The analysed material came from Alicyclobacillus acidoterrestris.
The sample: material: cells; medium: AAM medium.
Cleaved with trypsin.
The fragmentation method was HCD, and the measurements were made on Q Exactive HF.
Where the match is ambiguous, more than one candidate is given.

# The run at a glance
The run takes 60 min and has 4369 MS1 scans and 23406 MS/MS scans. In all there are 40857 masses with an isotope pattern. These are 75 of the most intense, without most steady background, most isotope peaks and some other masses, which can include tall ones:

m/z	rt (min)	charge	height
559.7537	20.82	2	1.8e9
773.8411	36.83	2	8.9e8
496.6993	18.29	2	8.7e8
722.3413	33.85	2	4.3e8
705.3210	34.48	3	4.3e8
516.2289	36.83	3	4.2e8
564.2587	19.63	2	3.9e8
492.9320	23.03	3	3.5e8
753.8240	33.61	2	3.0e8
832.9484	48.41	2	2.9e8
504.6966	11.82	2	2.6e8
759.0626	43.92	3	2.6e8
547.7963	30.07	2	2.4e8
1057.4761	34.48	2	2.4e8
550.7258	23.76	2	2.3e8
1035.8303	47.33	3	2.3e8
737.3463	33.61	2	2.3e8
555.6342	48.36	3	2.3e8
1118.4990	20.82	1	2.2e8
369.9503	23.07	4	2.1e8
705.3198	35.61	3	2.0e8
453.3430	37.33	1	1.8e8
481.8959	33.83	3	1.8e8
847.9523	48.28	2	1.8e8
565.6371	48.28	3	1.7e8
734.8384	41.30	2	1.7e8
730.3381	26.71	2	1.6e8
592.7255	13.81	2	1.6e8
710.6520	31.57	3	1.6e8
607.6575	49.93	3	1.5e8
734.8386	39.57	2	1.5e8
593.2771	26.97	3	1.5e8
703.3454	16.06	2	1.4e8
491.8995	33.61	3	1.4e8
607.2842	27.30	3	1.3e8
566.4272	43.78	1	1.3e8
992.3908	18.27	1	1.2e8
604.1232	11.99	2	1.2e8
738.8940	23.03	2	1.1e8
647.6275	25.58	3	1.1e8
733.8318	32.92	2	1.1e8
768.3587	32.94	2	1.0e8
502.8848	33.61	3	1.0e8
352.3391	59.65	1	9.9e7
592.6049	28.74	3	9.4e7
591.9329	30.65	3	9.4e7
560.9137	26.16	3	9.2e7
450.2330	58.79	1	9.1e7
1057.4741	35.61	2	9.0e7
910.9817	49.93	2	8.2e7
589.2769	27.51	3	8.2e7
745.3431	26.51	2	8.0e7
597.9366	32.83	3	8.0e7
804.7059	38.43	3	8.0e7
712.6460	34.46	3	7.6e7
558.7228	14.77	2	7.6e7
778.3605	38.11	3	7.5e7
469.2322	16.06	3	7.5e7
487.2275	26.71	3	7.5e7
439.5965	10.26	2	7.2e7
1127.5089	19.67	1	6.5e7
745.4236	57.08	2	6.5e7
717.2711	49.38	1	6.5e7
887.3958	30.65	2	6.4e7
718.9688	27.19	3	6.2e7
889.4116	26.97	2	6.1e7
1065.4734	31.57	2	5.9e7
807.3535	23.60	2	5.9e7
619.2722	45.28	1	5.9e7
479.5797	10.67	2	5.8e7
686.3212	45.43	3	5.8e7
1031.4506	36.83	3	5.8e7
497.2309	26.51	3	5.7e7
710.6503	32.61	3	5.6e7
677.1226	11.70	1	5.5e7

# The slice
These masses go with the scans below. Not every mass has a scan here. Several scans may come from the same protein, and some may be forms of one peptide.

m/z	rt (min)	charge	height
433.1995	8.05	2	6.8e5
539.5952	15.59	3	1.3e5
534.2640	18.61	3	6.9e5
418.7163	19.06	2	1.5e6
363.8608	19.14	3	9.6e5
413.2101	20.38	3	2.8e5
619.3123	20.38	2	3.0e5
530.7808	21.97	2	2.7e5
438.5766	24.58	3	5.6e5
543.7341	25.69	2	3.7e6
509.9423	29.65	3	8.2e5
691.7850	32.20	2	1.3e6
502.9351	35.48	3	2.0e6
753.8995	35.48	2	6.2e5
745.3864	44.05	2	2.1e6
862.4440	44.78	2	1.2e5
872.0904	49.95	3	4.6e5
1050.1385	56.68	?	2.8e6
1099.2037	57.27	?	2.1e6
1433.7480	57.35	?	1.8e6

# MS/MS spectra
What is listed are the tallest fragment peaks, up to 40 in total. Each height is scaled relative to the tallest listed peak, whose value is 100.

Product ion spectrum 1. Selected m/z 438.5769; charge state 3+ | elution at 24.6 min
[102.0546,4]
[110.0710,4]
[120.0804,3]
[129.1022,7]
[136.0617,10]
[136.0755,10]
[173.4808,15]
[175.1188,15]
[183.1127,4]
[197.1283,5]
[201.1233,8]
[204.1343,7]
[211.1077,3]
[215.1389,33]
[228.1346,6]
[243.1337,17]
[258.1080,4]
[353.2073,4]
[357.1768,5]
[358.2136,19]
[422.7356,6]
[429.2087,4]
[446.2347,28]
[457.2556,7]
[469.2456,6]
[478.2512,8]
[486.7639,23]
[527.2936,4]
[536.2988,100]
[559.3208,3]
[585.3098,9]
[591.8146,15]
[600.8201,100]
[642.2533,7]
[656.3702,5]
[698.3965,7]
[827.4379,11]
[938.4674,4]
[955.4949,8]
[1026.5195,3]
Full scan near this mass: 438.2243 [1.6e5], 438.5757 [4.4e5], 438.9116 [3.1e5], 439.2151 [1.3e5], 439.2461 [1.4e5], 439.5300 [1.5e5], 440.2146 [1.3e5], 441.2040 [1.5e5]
Peak annotations: 536.2988 y9++, 600.8201 y10++, 215.1389 a2+, 446.2347 y4+, 486.7639 y8++, 358.2136 y6++, 243.1337 b2+, 175.1188 y1+, 591.8146 y10-H2O++, 827.4379 y7-NH3+, 585.3098 y5-NH3+, 955.4949 y8-NH3+, 478.2512 y8-NH3++, 698.3965 y6-NH3+, 228.1346 internal VQ, 422.7356 y7++, 357.1768 internal EVQ, 258.1080 internal QE, 527.2936 y9-H2O++, 429.2087 y4-NH3+, 102.0546 imm E
Potential peptides: {"IEVQEIRPSSR": "confident, 99%"}
Protein: ABC-F family ATPase (K1I37_20000, T0BSH3)

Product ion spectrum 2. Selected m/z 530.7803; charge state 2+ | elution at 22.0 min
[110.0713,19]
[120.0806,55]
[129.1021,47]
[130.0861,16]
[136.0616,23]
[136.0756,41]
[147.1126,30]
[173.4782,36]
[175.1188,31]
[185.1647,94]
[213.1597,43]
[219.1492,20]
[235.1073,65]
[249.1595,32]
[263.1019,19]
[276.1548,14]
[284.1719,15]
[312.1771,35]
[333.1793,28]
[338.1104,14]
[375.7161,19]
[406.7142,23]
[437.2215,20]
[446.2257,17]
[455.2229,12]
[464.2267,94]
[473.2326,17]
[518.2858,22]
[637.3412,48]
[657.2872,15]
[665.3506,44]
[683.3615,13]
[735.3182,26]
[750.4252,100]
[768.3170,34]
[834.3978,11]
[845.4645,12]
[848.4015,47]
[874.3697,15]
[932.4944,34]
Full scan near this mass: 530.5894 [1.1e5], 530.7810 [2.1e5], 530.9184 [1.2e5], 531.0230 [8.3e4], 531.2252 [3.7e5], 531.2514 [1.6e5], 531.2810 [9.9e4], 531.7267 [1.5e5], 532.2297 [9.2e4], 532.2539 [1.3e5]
Peak annotations: 750.4252 y7-H3PO4+, 185.1647 a2+, 637.3412 y6-H3PO4+, 129.1021 y1-H2O+, 848.4015 y7+, 213.1597 b2+, 147.1126 y1+, 735.3182 y6+, 375.7161 y7-H3PO4++, 110.0713 imm H, 130.0861 y1-NH3+, 284.1719 y2+
Potential peptides: {"VILGQS[Phospho]VHK": "fairly confident, 90%"}
Protein: DUF262 domain-containing protein (K1I37_01985, T0BUJ6)

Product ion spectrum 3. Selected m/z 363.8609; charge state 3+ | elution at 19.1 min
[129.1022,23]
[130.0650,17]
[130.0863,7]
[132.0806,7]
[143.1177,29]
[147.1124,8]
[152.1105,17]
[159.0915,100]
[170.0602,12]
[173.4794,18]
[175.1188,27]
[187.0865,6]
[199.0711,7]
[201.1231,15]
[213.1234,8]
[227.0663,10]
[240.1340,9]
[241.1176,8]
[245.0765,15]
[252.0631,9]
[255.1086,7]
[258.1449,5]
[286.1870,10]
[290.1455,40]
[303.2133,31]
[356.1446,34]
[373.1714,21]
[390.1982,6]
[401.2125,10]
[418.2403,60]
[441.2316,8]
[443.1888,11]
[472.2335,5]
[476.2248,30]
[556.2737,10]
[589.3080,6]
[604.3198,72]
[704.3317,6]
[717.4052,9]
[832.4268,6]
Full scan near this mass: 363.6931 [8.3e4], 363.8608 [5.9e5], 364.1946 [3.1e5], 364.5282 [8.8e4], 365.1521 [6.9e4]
Peak annotations: 159.0915 imm W, 604.3198 y4+, 418.2403 y3+, 356.1446 b3-NH3+, 303.2133 y2+, 129.1022 y1-H2O+, 373.1714 b3+, 152.1105 y2++, 245.0765 internal ED, 286.1870 y2-NH3+, 227.0663 internal ED-H2O, 401.2125 y3-NH3+, 717.4052 y5+, 240.1340 b2-H2O+, 147.1124 y1+, 241.1176 b2-NH3+, 130.0863 y1-NH3+, 187.0865 b3++, 832.4268 y6+, 258.1449 b2+, 472.2335 b7++
Potential peptides: {"KEDIWDRK": "confident, 99%"}
Protein: DUF262 domain-containing protein (K1I37_01985, T0BUJ6)

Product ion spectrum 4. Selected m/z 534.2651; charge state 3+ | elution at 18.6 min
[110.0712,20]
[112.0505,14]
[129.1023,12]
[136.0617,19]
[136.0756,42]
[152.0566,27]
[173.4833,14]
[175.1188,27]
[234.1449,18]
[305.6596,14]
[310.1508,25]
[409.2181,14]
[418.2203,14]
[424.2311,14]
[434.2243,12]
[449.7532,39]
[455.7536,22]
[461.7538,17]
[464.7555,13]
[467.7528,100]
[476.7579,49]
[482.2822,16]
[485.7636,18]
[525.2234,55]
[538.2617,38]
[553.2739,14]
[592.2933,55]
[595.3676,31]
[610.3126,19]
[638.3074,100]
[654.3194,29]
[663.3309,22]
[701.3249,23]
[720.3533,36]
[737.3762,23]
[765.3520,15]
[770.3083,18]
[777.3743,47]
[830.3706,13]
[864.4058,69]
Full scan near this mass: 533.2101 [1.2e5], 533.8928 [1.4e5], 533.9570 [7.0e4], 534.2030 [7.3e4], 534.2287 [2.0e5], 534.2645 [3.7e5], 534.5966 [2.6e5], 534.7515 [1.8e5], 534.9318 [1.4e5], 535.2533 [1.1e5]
Peak annotations: 638.3074 b7+, 864.4058 y10+, 592.2933 y6+, 525.2234 b6+, 777.3743 y9+, 720.3533 y8+, 737.3762 b8+, 663.3309 y7+, 110.0712 imm H, 610.3126 a7+, 234.1449 y2+, 129.1023 y1-H2O+, 434.2243 y4+
Potential peptides: {"MGHAGAIVSGGAGTAESK": "confident, 99%"}
Protein: Succinate--CoA ligase [ADP-forming] subunit alpha (sucD, T0C0Z3)

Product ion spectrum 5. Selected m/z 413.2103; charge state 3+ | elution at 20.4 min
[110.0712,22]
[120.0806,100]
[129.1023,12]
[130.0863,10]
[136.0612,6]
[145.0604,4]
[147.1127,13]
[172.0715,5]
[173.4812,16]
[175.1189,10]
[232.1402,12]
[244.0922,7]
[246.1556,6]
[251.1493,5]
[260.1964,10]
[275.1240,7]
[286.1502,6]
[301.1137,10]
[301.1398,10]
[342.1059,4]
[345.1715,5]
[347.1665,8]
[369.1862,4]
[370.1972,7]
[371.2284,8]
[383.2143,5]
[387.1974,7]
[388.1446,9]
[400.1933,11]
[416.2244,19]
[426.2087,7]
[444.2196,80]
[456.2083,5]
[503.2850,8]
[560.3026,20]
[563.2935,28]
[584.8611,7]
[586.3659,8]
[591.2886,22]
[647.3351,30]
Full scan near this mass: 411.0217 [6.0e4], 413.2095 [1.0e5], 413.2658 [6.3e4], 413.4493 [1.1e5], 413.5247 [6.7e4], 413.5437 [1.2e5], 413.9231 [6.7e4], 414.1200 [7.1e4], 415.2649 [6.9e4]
Peak annotations: 120.0806 imm F, 444.2196 b4+, 647.3351 y6+, 563.2935 a5+, 591.2886 b5+, 560.3026 y5+, 416.2244 a4+, 147.1127 y1+, 129.1023 y1-H2O+, 260.1964 y2+, 301.1137 internal GNE, 130.0863 y1-NH3+, 388.1446 internal SGNE, 503.2850 y4+, 371.2284 y3-H2O+, 244.0922 internal NE, 387.1974 b3+, 286.1502 b2+, 172.0715 internal GN, 145.0604 internal SG, 369.1862 b3-H2O+
Potential peptides: {"RETGFSGNELK": "confident, 99%"}
Protein: DUF262 domain-containing protein (K1I37_01985, T0BUJ6)

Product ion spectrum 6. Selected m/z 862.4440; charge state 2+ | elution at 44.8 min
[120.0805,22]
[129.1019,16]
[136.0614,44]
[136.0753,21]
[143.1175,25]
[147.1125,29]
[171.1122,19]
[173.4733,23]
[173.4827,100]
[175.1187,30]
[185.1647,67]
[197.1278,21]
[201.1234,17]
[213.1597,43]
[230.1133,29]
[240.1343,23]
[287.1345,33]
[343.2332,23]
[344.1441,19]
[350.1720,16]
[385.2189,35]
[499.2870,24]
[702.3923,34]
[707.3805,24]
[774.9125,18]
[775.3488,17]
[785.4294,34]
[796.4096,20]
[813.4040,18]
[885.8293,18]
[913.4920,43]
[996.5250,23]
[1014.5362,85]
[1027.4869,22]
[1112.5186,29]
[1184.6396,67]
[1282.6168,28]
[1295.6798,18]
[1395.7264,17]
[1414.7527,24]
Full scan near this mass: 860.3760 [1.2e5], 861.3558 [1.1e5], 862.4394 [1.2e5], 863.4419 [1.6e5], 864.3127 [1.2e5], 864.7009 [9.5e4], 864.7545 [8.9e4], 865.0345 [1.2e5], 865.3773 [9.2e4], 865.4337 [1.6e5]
Peak annotations: 1014.5362 y10-H3PO4+, 1184.6396 y12-H3PO4+, 185.1647 a2+, 213.1597 b2+, 913.4920 y9-H3PO4+, 385.2189 y3+, 785.4294 y7-H3PO4+, 702.3923 y6+, 287.1345 internal TQG, 1112.5186 y10+, 147.1125 y1+, 230.1133 internal TQ, 1282.6168 y12+, 143.1175 internal GI-CO, 499.2870 b5+, 707.3805 y14-H3PO4++, 120.0805 imm F, 171.1122 internal GI, 129.1019 y1-H2O+
Potential peptides: {"VITQGITGAT[Phospho]GLFHTK": "confident, 99%"}
Protein: Succinate--CoA ligase [ADP-forming] subunit alpha (sucD, T0C0Z3)

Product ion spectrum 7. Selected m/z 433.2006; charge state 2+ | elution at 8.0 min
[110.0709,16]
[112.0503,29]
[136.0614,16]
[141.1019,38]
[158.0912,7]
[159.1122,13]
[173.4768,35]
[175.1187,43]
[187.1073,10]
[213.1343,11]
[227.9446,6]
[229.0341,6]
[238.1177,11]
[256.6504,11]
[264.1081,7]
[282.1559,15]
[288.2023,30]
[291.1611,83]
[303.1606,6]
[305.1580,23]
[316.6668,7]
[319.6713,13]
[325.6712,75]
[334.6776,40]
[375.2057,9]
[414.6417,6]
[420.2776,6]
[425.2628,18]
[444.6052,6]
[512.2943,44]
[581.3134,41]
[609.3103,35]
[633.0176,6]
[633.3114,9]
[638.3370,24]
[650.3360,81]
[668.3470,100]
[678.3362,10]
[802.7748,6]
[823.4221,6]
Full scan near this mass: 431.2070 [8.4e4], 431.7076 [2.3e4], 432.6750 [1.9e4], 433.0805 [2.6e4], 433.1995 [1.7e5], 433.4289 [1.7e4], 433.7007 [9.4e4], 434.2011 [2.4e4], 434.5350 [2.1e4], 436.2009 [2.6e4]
Peak annotations: 668.3470 y6-H3PO4+, 291.1611 y5-H3PO4++, 512.2943 y4+, 175.1187 y1+, 581.3134 y5-H3PO4+, 334.6776 y6-H3PO4++, 288.2023 y2+, 425.2628 y3+, 110.0709 imm H, 159.1122 a2+, 256.6504 y4++, 187.1073 b2+, 158.0912 y1-NH3+
Potential peptides: {"VSS[Phospho]SHIR": "confident, 98%"}
Protein: Riboflavin biosynthesis protein (K1I37_10300, T0BZJ8)

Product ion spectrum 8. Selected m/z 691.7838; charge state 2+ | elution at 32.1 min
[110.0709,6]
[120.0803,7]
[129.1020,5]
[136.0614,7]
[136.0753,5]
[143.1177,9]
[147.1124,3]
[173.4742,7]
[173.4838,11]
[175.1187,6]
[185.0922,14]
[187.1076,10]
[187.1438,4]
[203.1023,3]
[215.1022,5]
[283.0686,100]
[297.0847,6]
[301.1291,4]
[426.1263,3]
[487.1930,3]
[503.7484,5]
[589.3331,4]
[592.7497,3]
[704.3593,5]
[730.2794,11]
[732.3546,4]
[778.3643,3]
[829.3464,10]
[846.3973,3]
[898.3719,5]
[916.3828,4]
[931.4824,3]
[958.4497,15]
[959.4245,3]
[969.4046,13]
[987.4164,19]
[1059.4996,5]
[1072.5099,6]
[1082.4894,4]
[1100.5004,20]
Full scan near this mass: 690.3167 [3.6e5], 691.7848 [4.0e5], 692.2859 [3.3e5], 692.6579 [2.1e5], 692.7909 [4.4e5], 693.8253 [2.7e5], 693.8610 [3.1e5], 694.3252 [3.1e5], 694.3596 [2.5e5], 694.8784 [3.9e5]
Peak annotations: 283.0686 y2+, 1100.5004 b10+, 987.4164 b9+, 185.0922 y2-H3PO4+, 969.4046 b9-H2O+, 730.2794 b6+, 187.1076 internal VS, 829.3464 b7+, 1072.5099 a10+, 110.0709 imm H, 136.0753 imm Y, 898.3719 b8-H2O+, 301.1291 b2+, 916.3828 b8+, 1082.4894 b10-H2O+, 487.1930 b4+, 959.4245 a9+
Potential peptides: {"HYADNEVSALPS[Phospho]": "confident, 99%"}
Protein: Restriction endonuclease subunit S (K1I37_00430, T0C476)

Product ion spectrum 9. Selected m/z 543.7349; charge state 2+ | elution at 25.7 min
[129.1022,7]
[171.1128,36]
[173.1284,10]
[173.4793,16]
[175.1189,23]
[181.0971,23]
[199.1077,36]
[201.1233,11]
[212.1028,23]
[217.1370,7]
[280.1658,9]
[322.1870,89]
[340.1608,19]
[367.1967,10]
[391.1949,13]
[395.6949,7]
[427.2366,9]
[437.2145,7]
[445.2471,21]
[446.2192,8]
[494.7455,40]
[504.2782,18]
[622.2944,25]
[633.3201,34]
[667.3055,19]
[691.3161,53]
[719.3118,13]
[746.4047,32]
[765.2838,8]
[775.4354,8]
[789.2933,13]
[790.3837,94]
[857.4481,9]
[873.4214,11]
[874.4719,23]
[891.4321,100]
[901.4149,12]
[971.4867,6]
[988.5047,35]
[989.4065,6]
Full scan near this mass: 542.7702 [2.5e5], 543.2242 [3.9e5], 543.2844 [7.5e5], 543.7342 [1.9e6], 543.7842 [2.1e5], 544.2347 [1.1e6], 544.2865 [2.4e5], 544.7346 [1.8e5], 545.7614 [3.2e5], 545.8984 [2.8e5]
Peak annotations: 891.4321 y8-H3PO4+, 790.3837 y7-H3PO4+, 322.1870 y2+, 691.3161 y6-H3PO4+, 494.7455 precursor-H3PO4++, 199.1077 b2+, 171.1128 a2+, 622.2944 y5+, 181.0971 b2-H2O+, 175.1189 y1+, 667.3055 b7-H3PO4+, 789.2933 y6+, 201.1233 internal TV, 367.1967 b4-H3PO4+, 173.1284 internal TV-CO, 280.1658 b3-H2O+, 765.2838 b7+, 446.2192 y8-H3PO4++, 395.6949 y7-H3PO4++, 437.2145 y3+, 989.4065 y8+
Potential peptides: {"PTVS[Phospho]GQDFR": "confident, 99%"}
Protein: Riboflavin biosynthesis protein (K1I37_10300, T0BZJ8)

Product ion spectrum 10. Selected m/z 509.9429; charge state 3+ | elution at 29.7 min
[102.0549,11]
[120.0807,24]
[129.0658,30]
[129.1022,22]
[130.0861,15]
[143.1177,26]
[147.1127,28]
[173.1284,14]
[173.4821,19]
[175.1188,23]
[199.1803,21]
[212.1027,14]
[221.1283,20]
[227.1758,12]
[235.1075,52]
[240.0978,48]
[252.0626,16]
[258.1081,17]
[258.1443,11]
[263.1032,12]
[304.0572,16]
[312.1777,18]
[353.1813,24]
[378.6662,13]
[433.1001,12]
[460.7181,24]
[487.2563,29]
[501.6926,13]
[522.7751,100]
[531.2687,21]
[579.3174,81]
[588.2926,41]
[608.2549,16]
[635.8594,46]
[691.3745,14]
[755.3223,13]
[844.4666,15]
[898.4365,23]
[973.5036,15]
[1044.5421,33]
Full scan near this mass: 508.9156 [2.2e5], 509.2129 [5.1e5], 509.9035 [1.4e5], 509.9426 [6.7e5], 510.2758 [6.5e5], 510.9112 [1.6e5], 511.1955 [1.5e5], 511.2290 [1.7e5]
Peak annotations: 522.7751 y9++, 579.3174 y10++, 240.0978 b2-H2O+, 635.8594 y11++, 1044.5421 y9+, 487.2563 y8++, 147.1127 y1+, 353.1813 b3-H2O+, 129.1022 y1-H2O+, 199.1803 internal LL-CO, 258.1081 b2+, 130.0861 y1-NH3+, 844.4666 y7+, 973.5036 y8+, 691.3745 y12-NH3++, 227.1758 internal LL, 258.1443 y2-H2O+, 102.0549 a1+
Potential peptides: {"EQLLAENARNLEK": "confident, 99%"}
Protein: ABC-F family ATPase (K1I37_20000, T0BSH3)

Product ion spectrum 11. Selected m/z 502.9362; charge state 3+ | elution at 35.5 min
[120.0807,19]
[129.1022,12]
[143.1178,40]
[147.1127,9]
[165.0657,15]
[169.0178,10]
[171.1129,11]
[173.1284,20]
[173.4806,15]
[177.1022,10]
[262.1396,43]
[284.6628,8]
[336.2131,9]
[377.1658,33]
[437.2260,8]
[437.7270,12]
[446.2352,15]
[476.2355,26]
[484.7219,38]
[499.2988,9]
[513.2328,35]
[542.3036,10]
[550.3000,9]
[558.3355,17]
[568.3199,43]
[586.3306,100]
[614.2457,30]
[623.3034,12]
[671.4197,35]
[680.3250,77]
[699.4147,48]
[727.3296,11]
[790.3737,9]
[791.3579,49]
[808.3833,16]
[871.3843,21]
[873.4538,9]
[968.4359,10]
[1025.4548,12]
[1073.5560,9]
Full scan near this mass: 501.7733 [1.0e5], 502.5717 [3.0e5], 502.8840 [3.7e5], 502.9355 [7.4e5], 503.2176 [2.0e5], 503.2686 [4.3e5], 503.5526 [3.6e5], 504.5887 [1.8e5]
Peak annotations: 586.3306 b5+, 680.3250 y6+, 791.3579 y7-NH3+, 699.4147 b6+, 262.1396 y2+, 568.3199 b5-H2O+, 671.4197 a6+, 377.1658 y3+, 476.2355 y4+, 120.0807 imm F, 558.3355 a5+, 808.3833 y7+, 129.1022 y1-H2O+, 623.3034 y5+, 790.3737 y7-H2O+, 499.2988 b4+, 147.1127 y1+, 284.6628 b5-H2O++
Potential peptides: {"QRLTSIQGFVDDK": "confident, 99%"}
Protein: DUF262 domain-containing protein (K1I37_01985, T0BUJ6)

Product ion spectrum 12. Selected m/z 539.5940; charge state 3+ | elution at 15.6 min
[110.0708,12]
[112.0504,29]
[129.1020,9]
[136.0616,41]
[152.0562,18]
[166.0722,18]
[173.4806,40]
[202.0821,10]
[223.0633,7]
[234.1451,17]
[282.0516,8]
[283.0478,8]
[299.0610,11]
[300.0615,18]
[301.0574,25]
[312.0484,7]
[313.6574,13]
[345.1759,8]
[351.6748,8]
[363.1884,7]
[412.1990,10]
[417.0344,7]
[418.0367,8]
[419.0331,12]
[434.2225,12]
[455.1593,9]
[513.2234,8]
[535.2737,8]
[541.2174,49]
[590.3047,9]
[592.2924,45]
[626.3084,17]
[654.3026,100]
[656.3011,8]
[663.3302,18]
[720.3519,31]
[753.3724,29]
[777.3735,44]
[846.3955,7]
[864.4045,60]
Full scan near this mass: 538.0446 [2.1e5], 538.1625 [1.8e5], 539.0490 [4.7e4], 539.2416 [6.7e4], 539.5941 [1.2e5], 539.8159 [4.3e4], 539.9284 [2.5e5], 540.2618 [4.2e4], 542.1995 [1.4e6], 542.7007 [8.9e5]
Against scan 4, the neutral mass is about 15.99 Da heavier. Shared peaks include that scan's y2+, y4+, y6+, y7+, y8+, y9+ and y10+. Moved by the same mass: scan 4's b6+ to 541.2174, b7+ to 654.3026, b8+ to 753.3724.
Peak annotations: 654.3026 b7+, 864.4045 y10+, 541.2174 b6+, 592.2924 y6+, 777.3735 y9+, 720.3519 y8+, 753.3724 b8+, 663.3302 y7+, 234.1451 y2+, 626.3084 a7+, 434.2225 y4+, 110.0708 imm H, 202.0821 internal SGG, 129.1020 y1-H2O+, 590.3047 b7-CH4SO+, 345.1759 y3-H2O+, 513.2234 a6+, 535.2737 y5+, 351.6748 y8-H2O++, 363.1884 y3+, 846.3955 y10-H2O+
Potential peptides: {"M[Oxidation]GHAGAIVSGGAGTAESK": "fairly confident, 95%"}
Protein: Succinate--CoA ligase [ADP-forming] subunit alpha (sucD, T0C0Z3)

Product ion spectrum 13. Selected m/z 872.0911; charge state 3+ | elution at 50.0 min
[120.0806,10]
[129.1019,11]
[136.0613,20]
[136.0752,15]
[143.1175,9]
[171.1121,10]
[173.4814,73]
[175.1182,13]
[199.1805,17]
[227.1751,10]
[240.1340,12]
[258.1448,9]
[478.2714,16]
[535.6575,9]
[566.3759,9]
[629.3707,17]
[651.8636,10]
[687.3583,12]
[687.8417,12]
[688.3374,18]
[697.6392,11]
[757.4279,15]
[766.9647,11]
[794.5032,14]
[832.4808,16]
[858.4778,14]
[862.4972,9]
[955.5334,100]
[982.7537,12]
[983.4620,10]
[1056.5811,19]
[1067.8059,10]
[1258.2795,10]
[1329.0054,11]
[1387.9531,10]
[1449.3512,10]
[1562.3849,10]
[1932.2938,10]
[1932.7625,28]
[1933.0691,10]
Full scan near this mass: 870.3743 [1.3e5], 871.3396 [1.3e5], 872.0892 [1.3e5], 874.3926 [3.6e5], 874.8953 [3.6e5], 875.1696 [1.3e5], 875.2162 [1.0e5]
Peak annotations: 955.5334 y8+, 1056.5811 y9+, 199.1805 a2+, 629.3707 y5+, 478.2714 y8++, 136.0752 imm Y, 757.4279 y6+, 858.4778 b8+, 175.1182 y1+, 240.1340 internal LSG-H2O, 687.3583 y12++, 227.1751 b2+, 258.1448 internal LSG
Potential peptides: {"LLSGLLNM[Oxidation]ESS[Phospho]PGYTPTQVNQLR": "tentative, 55%", "LLS[Phospho]GLLNM[Oxidation]ESSPGYTPTQVNQLR": "doubtful, 15%", "LLSGLLNM[Oxidation]ES[Phospho]SPGYTPTQVNQLR": "doubtful, 15%"}
Protein: UvrB/UvrC motif-containing protein (K1I37_01525, T0D842)

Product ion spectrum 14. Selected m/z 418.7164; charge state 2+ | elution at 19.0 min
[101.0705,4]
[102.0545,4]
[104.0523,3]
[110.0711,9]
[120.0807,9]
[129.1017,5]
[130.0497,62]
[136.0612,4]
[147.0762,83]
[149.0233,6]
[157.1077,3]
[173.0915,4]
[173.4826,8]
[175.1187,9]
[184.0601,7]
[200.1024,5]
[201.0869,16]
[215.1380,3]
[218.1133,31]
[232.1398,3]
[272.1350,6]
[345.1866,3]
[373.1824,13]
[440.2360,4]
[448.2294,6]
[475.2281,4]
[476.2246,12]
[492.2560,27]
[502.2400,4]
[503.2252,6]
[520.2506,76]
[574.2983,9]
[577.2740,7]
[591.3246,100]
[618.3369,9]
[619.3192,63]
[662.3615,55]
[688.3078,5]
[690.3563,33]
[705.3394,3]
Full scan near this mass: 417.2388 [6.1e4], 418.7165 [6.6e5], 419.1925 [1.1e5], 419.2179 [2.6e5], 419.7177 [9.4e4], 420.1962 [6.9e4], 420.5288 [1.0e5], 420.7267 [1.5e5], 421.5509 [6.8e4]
Peak annotations: 591.3246 a5+, 147.0762 y1+, 520.2506 b4+, 619.3192 b5+, 130.0497 y1-NH3+, 662.3615 a6+, 690.3563 b6+, 218.1133 y2+, 492.2560 a4+, 201.0869 y2-NH3+, 373.1824 b3+, 120.0807 imm F, 272.1350 b2+, 503.2252 b4-NH3+, 200.1024 y2-H2O+, 101.0705 imm Q, 502.2400 b4-H2O+, 345.1866 a3+
Potential peptides: {"RDTFVAQ": "confident, 98%"}
Protein: ABC-F family ATPase (K1I37_20000, T0BSH3)

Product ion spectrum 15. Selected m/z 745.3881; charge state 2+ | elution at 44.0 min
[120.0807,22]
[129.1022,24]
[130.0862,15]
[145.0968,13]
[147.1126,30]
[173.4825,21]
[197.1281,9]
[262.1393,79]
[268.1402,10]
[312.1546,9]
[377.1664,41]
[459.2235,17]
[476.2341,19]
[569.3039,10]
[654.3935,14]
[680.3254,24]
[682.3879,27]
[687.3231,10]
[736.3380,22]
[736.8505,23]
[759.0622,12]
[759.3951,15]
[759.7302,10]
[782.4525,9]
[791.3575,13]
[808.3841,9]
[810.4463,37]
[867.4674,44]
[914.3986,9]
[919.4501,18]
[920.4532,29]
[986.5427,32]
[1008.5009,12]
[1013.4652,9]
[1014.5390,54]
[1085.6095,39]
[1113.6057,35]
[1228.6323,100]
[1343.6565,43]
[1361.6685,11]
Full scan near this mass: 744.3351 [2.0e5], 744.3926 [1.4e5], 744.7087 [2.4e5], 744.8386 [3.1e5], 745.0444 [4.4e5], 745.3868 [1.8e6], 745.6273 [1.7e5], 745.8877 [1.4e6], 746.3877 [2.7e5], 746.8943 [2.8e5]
Compared with scan 11, this peptide measures about 17.03 Da lighter. Recurring here: scan 11's y1+, y2+, y3+, y4+, y6+ and y7+. Shifted by that mass: scan 11's b5+ to 569.3039, b6+ to 682.3879.
Peak annotations: 1228.6323 b11+, 262.1393 y2+, 1014.5390 b9+, 867.4674 b8+, 1343.6565 b12+, 377.1664 y3+, 1085.6095 a10+, 810.4463 b7+, 1113.6057 b10+, 986.5427 a9+, 147.1126 y1+, 682.3879 b6+, 129.1022 y1-H2O+, 680.3254 y6+, 120.0807 imm F, 476.2341 y4+, 130.0862 y1-NH3+, 654.3935 a6+, 791.3575 y7-NH3+, 1008.5009 y9+, 569.3039 b5+, 268.1402 b2+, 808.3841 y7+, 782.4525 a7+
Potential peptides: {"[Gln->pyro-Glu]-QRLTSIQGFVDDK": "confident, 99%"}
Protein: DUF262 domain-containing protein (K1I37_01985, T0BUJ6)

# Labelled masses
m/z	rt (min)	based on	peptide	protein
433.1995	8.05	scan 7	VSS[Phospho]SHIR	Riboflavin biosynthesis protein (T0BZJ8)
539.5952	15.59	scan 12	M[Oxidation]GHAGAIVSGGAGTAESK	sucD
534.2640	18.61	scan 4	MGHAGAIVSGGAGTAESK	sucD
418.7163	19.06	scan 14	RDTFVAQ	ABC-F family ATPase (T0BSH3)
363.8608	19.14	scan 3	KEDIWDRK	DUF262 domain-containing protein (T0BUJ6)
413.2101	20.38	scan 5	RETGFSGNELK	DUF262 domain-containing protein (T0BUJ6)
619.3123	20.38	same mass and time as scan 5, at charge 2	RETGFSGNELK	DUF262 domain-containing protein (T0BUJ6)
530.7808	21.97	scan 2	VILGQS[Phospho]VHK	DUF262 domain-containing protein (T0BUJ6)
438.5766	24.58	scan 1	IEVQEIRPSSR	ABC-F family ATPase (T0BSH3)
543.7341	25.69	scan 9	PTVS[Phospho]GQDFR	Riboflavin biosynthesis protein (T0BZJ8)
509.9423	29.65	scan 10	EQLLAENARNLEK	ABC-F family ATPase (T0BSH3)
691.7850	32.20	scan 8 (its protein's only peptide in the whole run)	HYADNEVSALPS[Phospho]	Restriction endonuclease subunit S (T0C476) (rests on one peptide)
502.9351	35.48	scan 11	QRLTSIQGFVDDK	DUF262 domain-containing protein (T0BUJ6)
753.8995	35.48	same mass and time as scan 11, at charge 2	QRLTSIQGFVDDK	DUF262 domain-containing protein (T0BUJ6)
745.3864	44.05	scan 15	[Gln->pyro-Glu]-QRLTSIQGFVDDK	DUF262 domain-containing protein (T0BUJ6)
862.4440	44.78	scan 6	VITQGITGAT[Phospho]GLFHTK	sucD
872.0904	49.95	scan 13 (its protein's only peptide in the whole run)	LLSGLLNM[Oxidation]ESS[Phospho]PGYTPTQVNQLR (site uncertain)	UvrB/UvrC motif-containing protein (T0D842) (rests on one peptide)
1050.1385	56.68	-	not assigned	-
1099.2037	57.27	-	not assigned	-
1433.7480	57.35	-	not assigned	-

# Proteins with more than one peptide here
- Scans 1, 10 and 14: 3 peptides of ABC-F family ATPase (K1I37_20000, T0BSH3). These scans cover residues 249-261, 292-302 and 526-532 of its 532 residues.
- Scans 2, 3, 5, 11 and 15: 4 peptides of DUF262 domain-containing protein (K1I37_01985, T0BUJ6). These scans cover residues 30-37, 71-83, 151-159 and 200-210 of its 349 residues.
- Scans 4, 6 and 12: 2 peptides of Succinate--CoA ligase [ADP-forming] subunit alpha (sucD, T0C0Z3). These scans cover residues 11-26 and 245-262 of its 304 residues.
- Scans 7 and 9: 2 peptides of Riboflavin biosynthesis protein (K1I37_10300, T0BZJ8). These scans cover residues 162-168 and 249-257 of its 316 residues.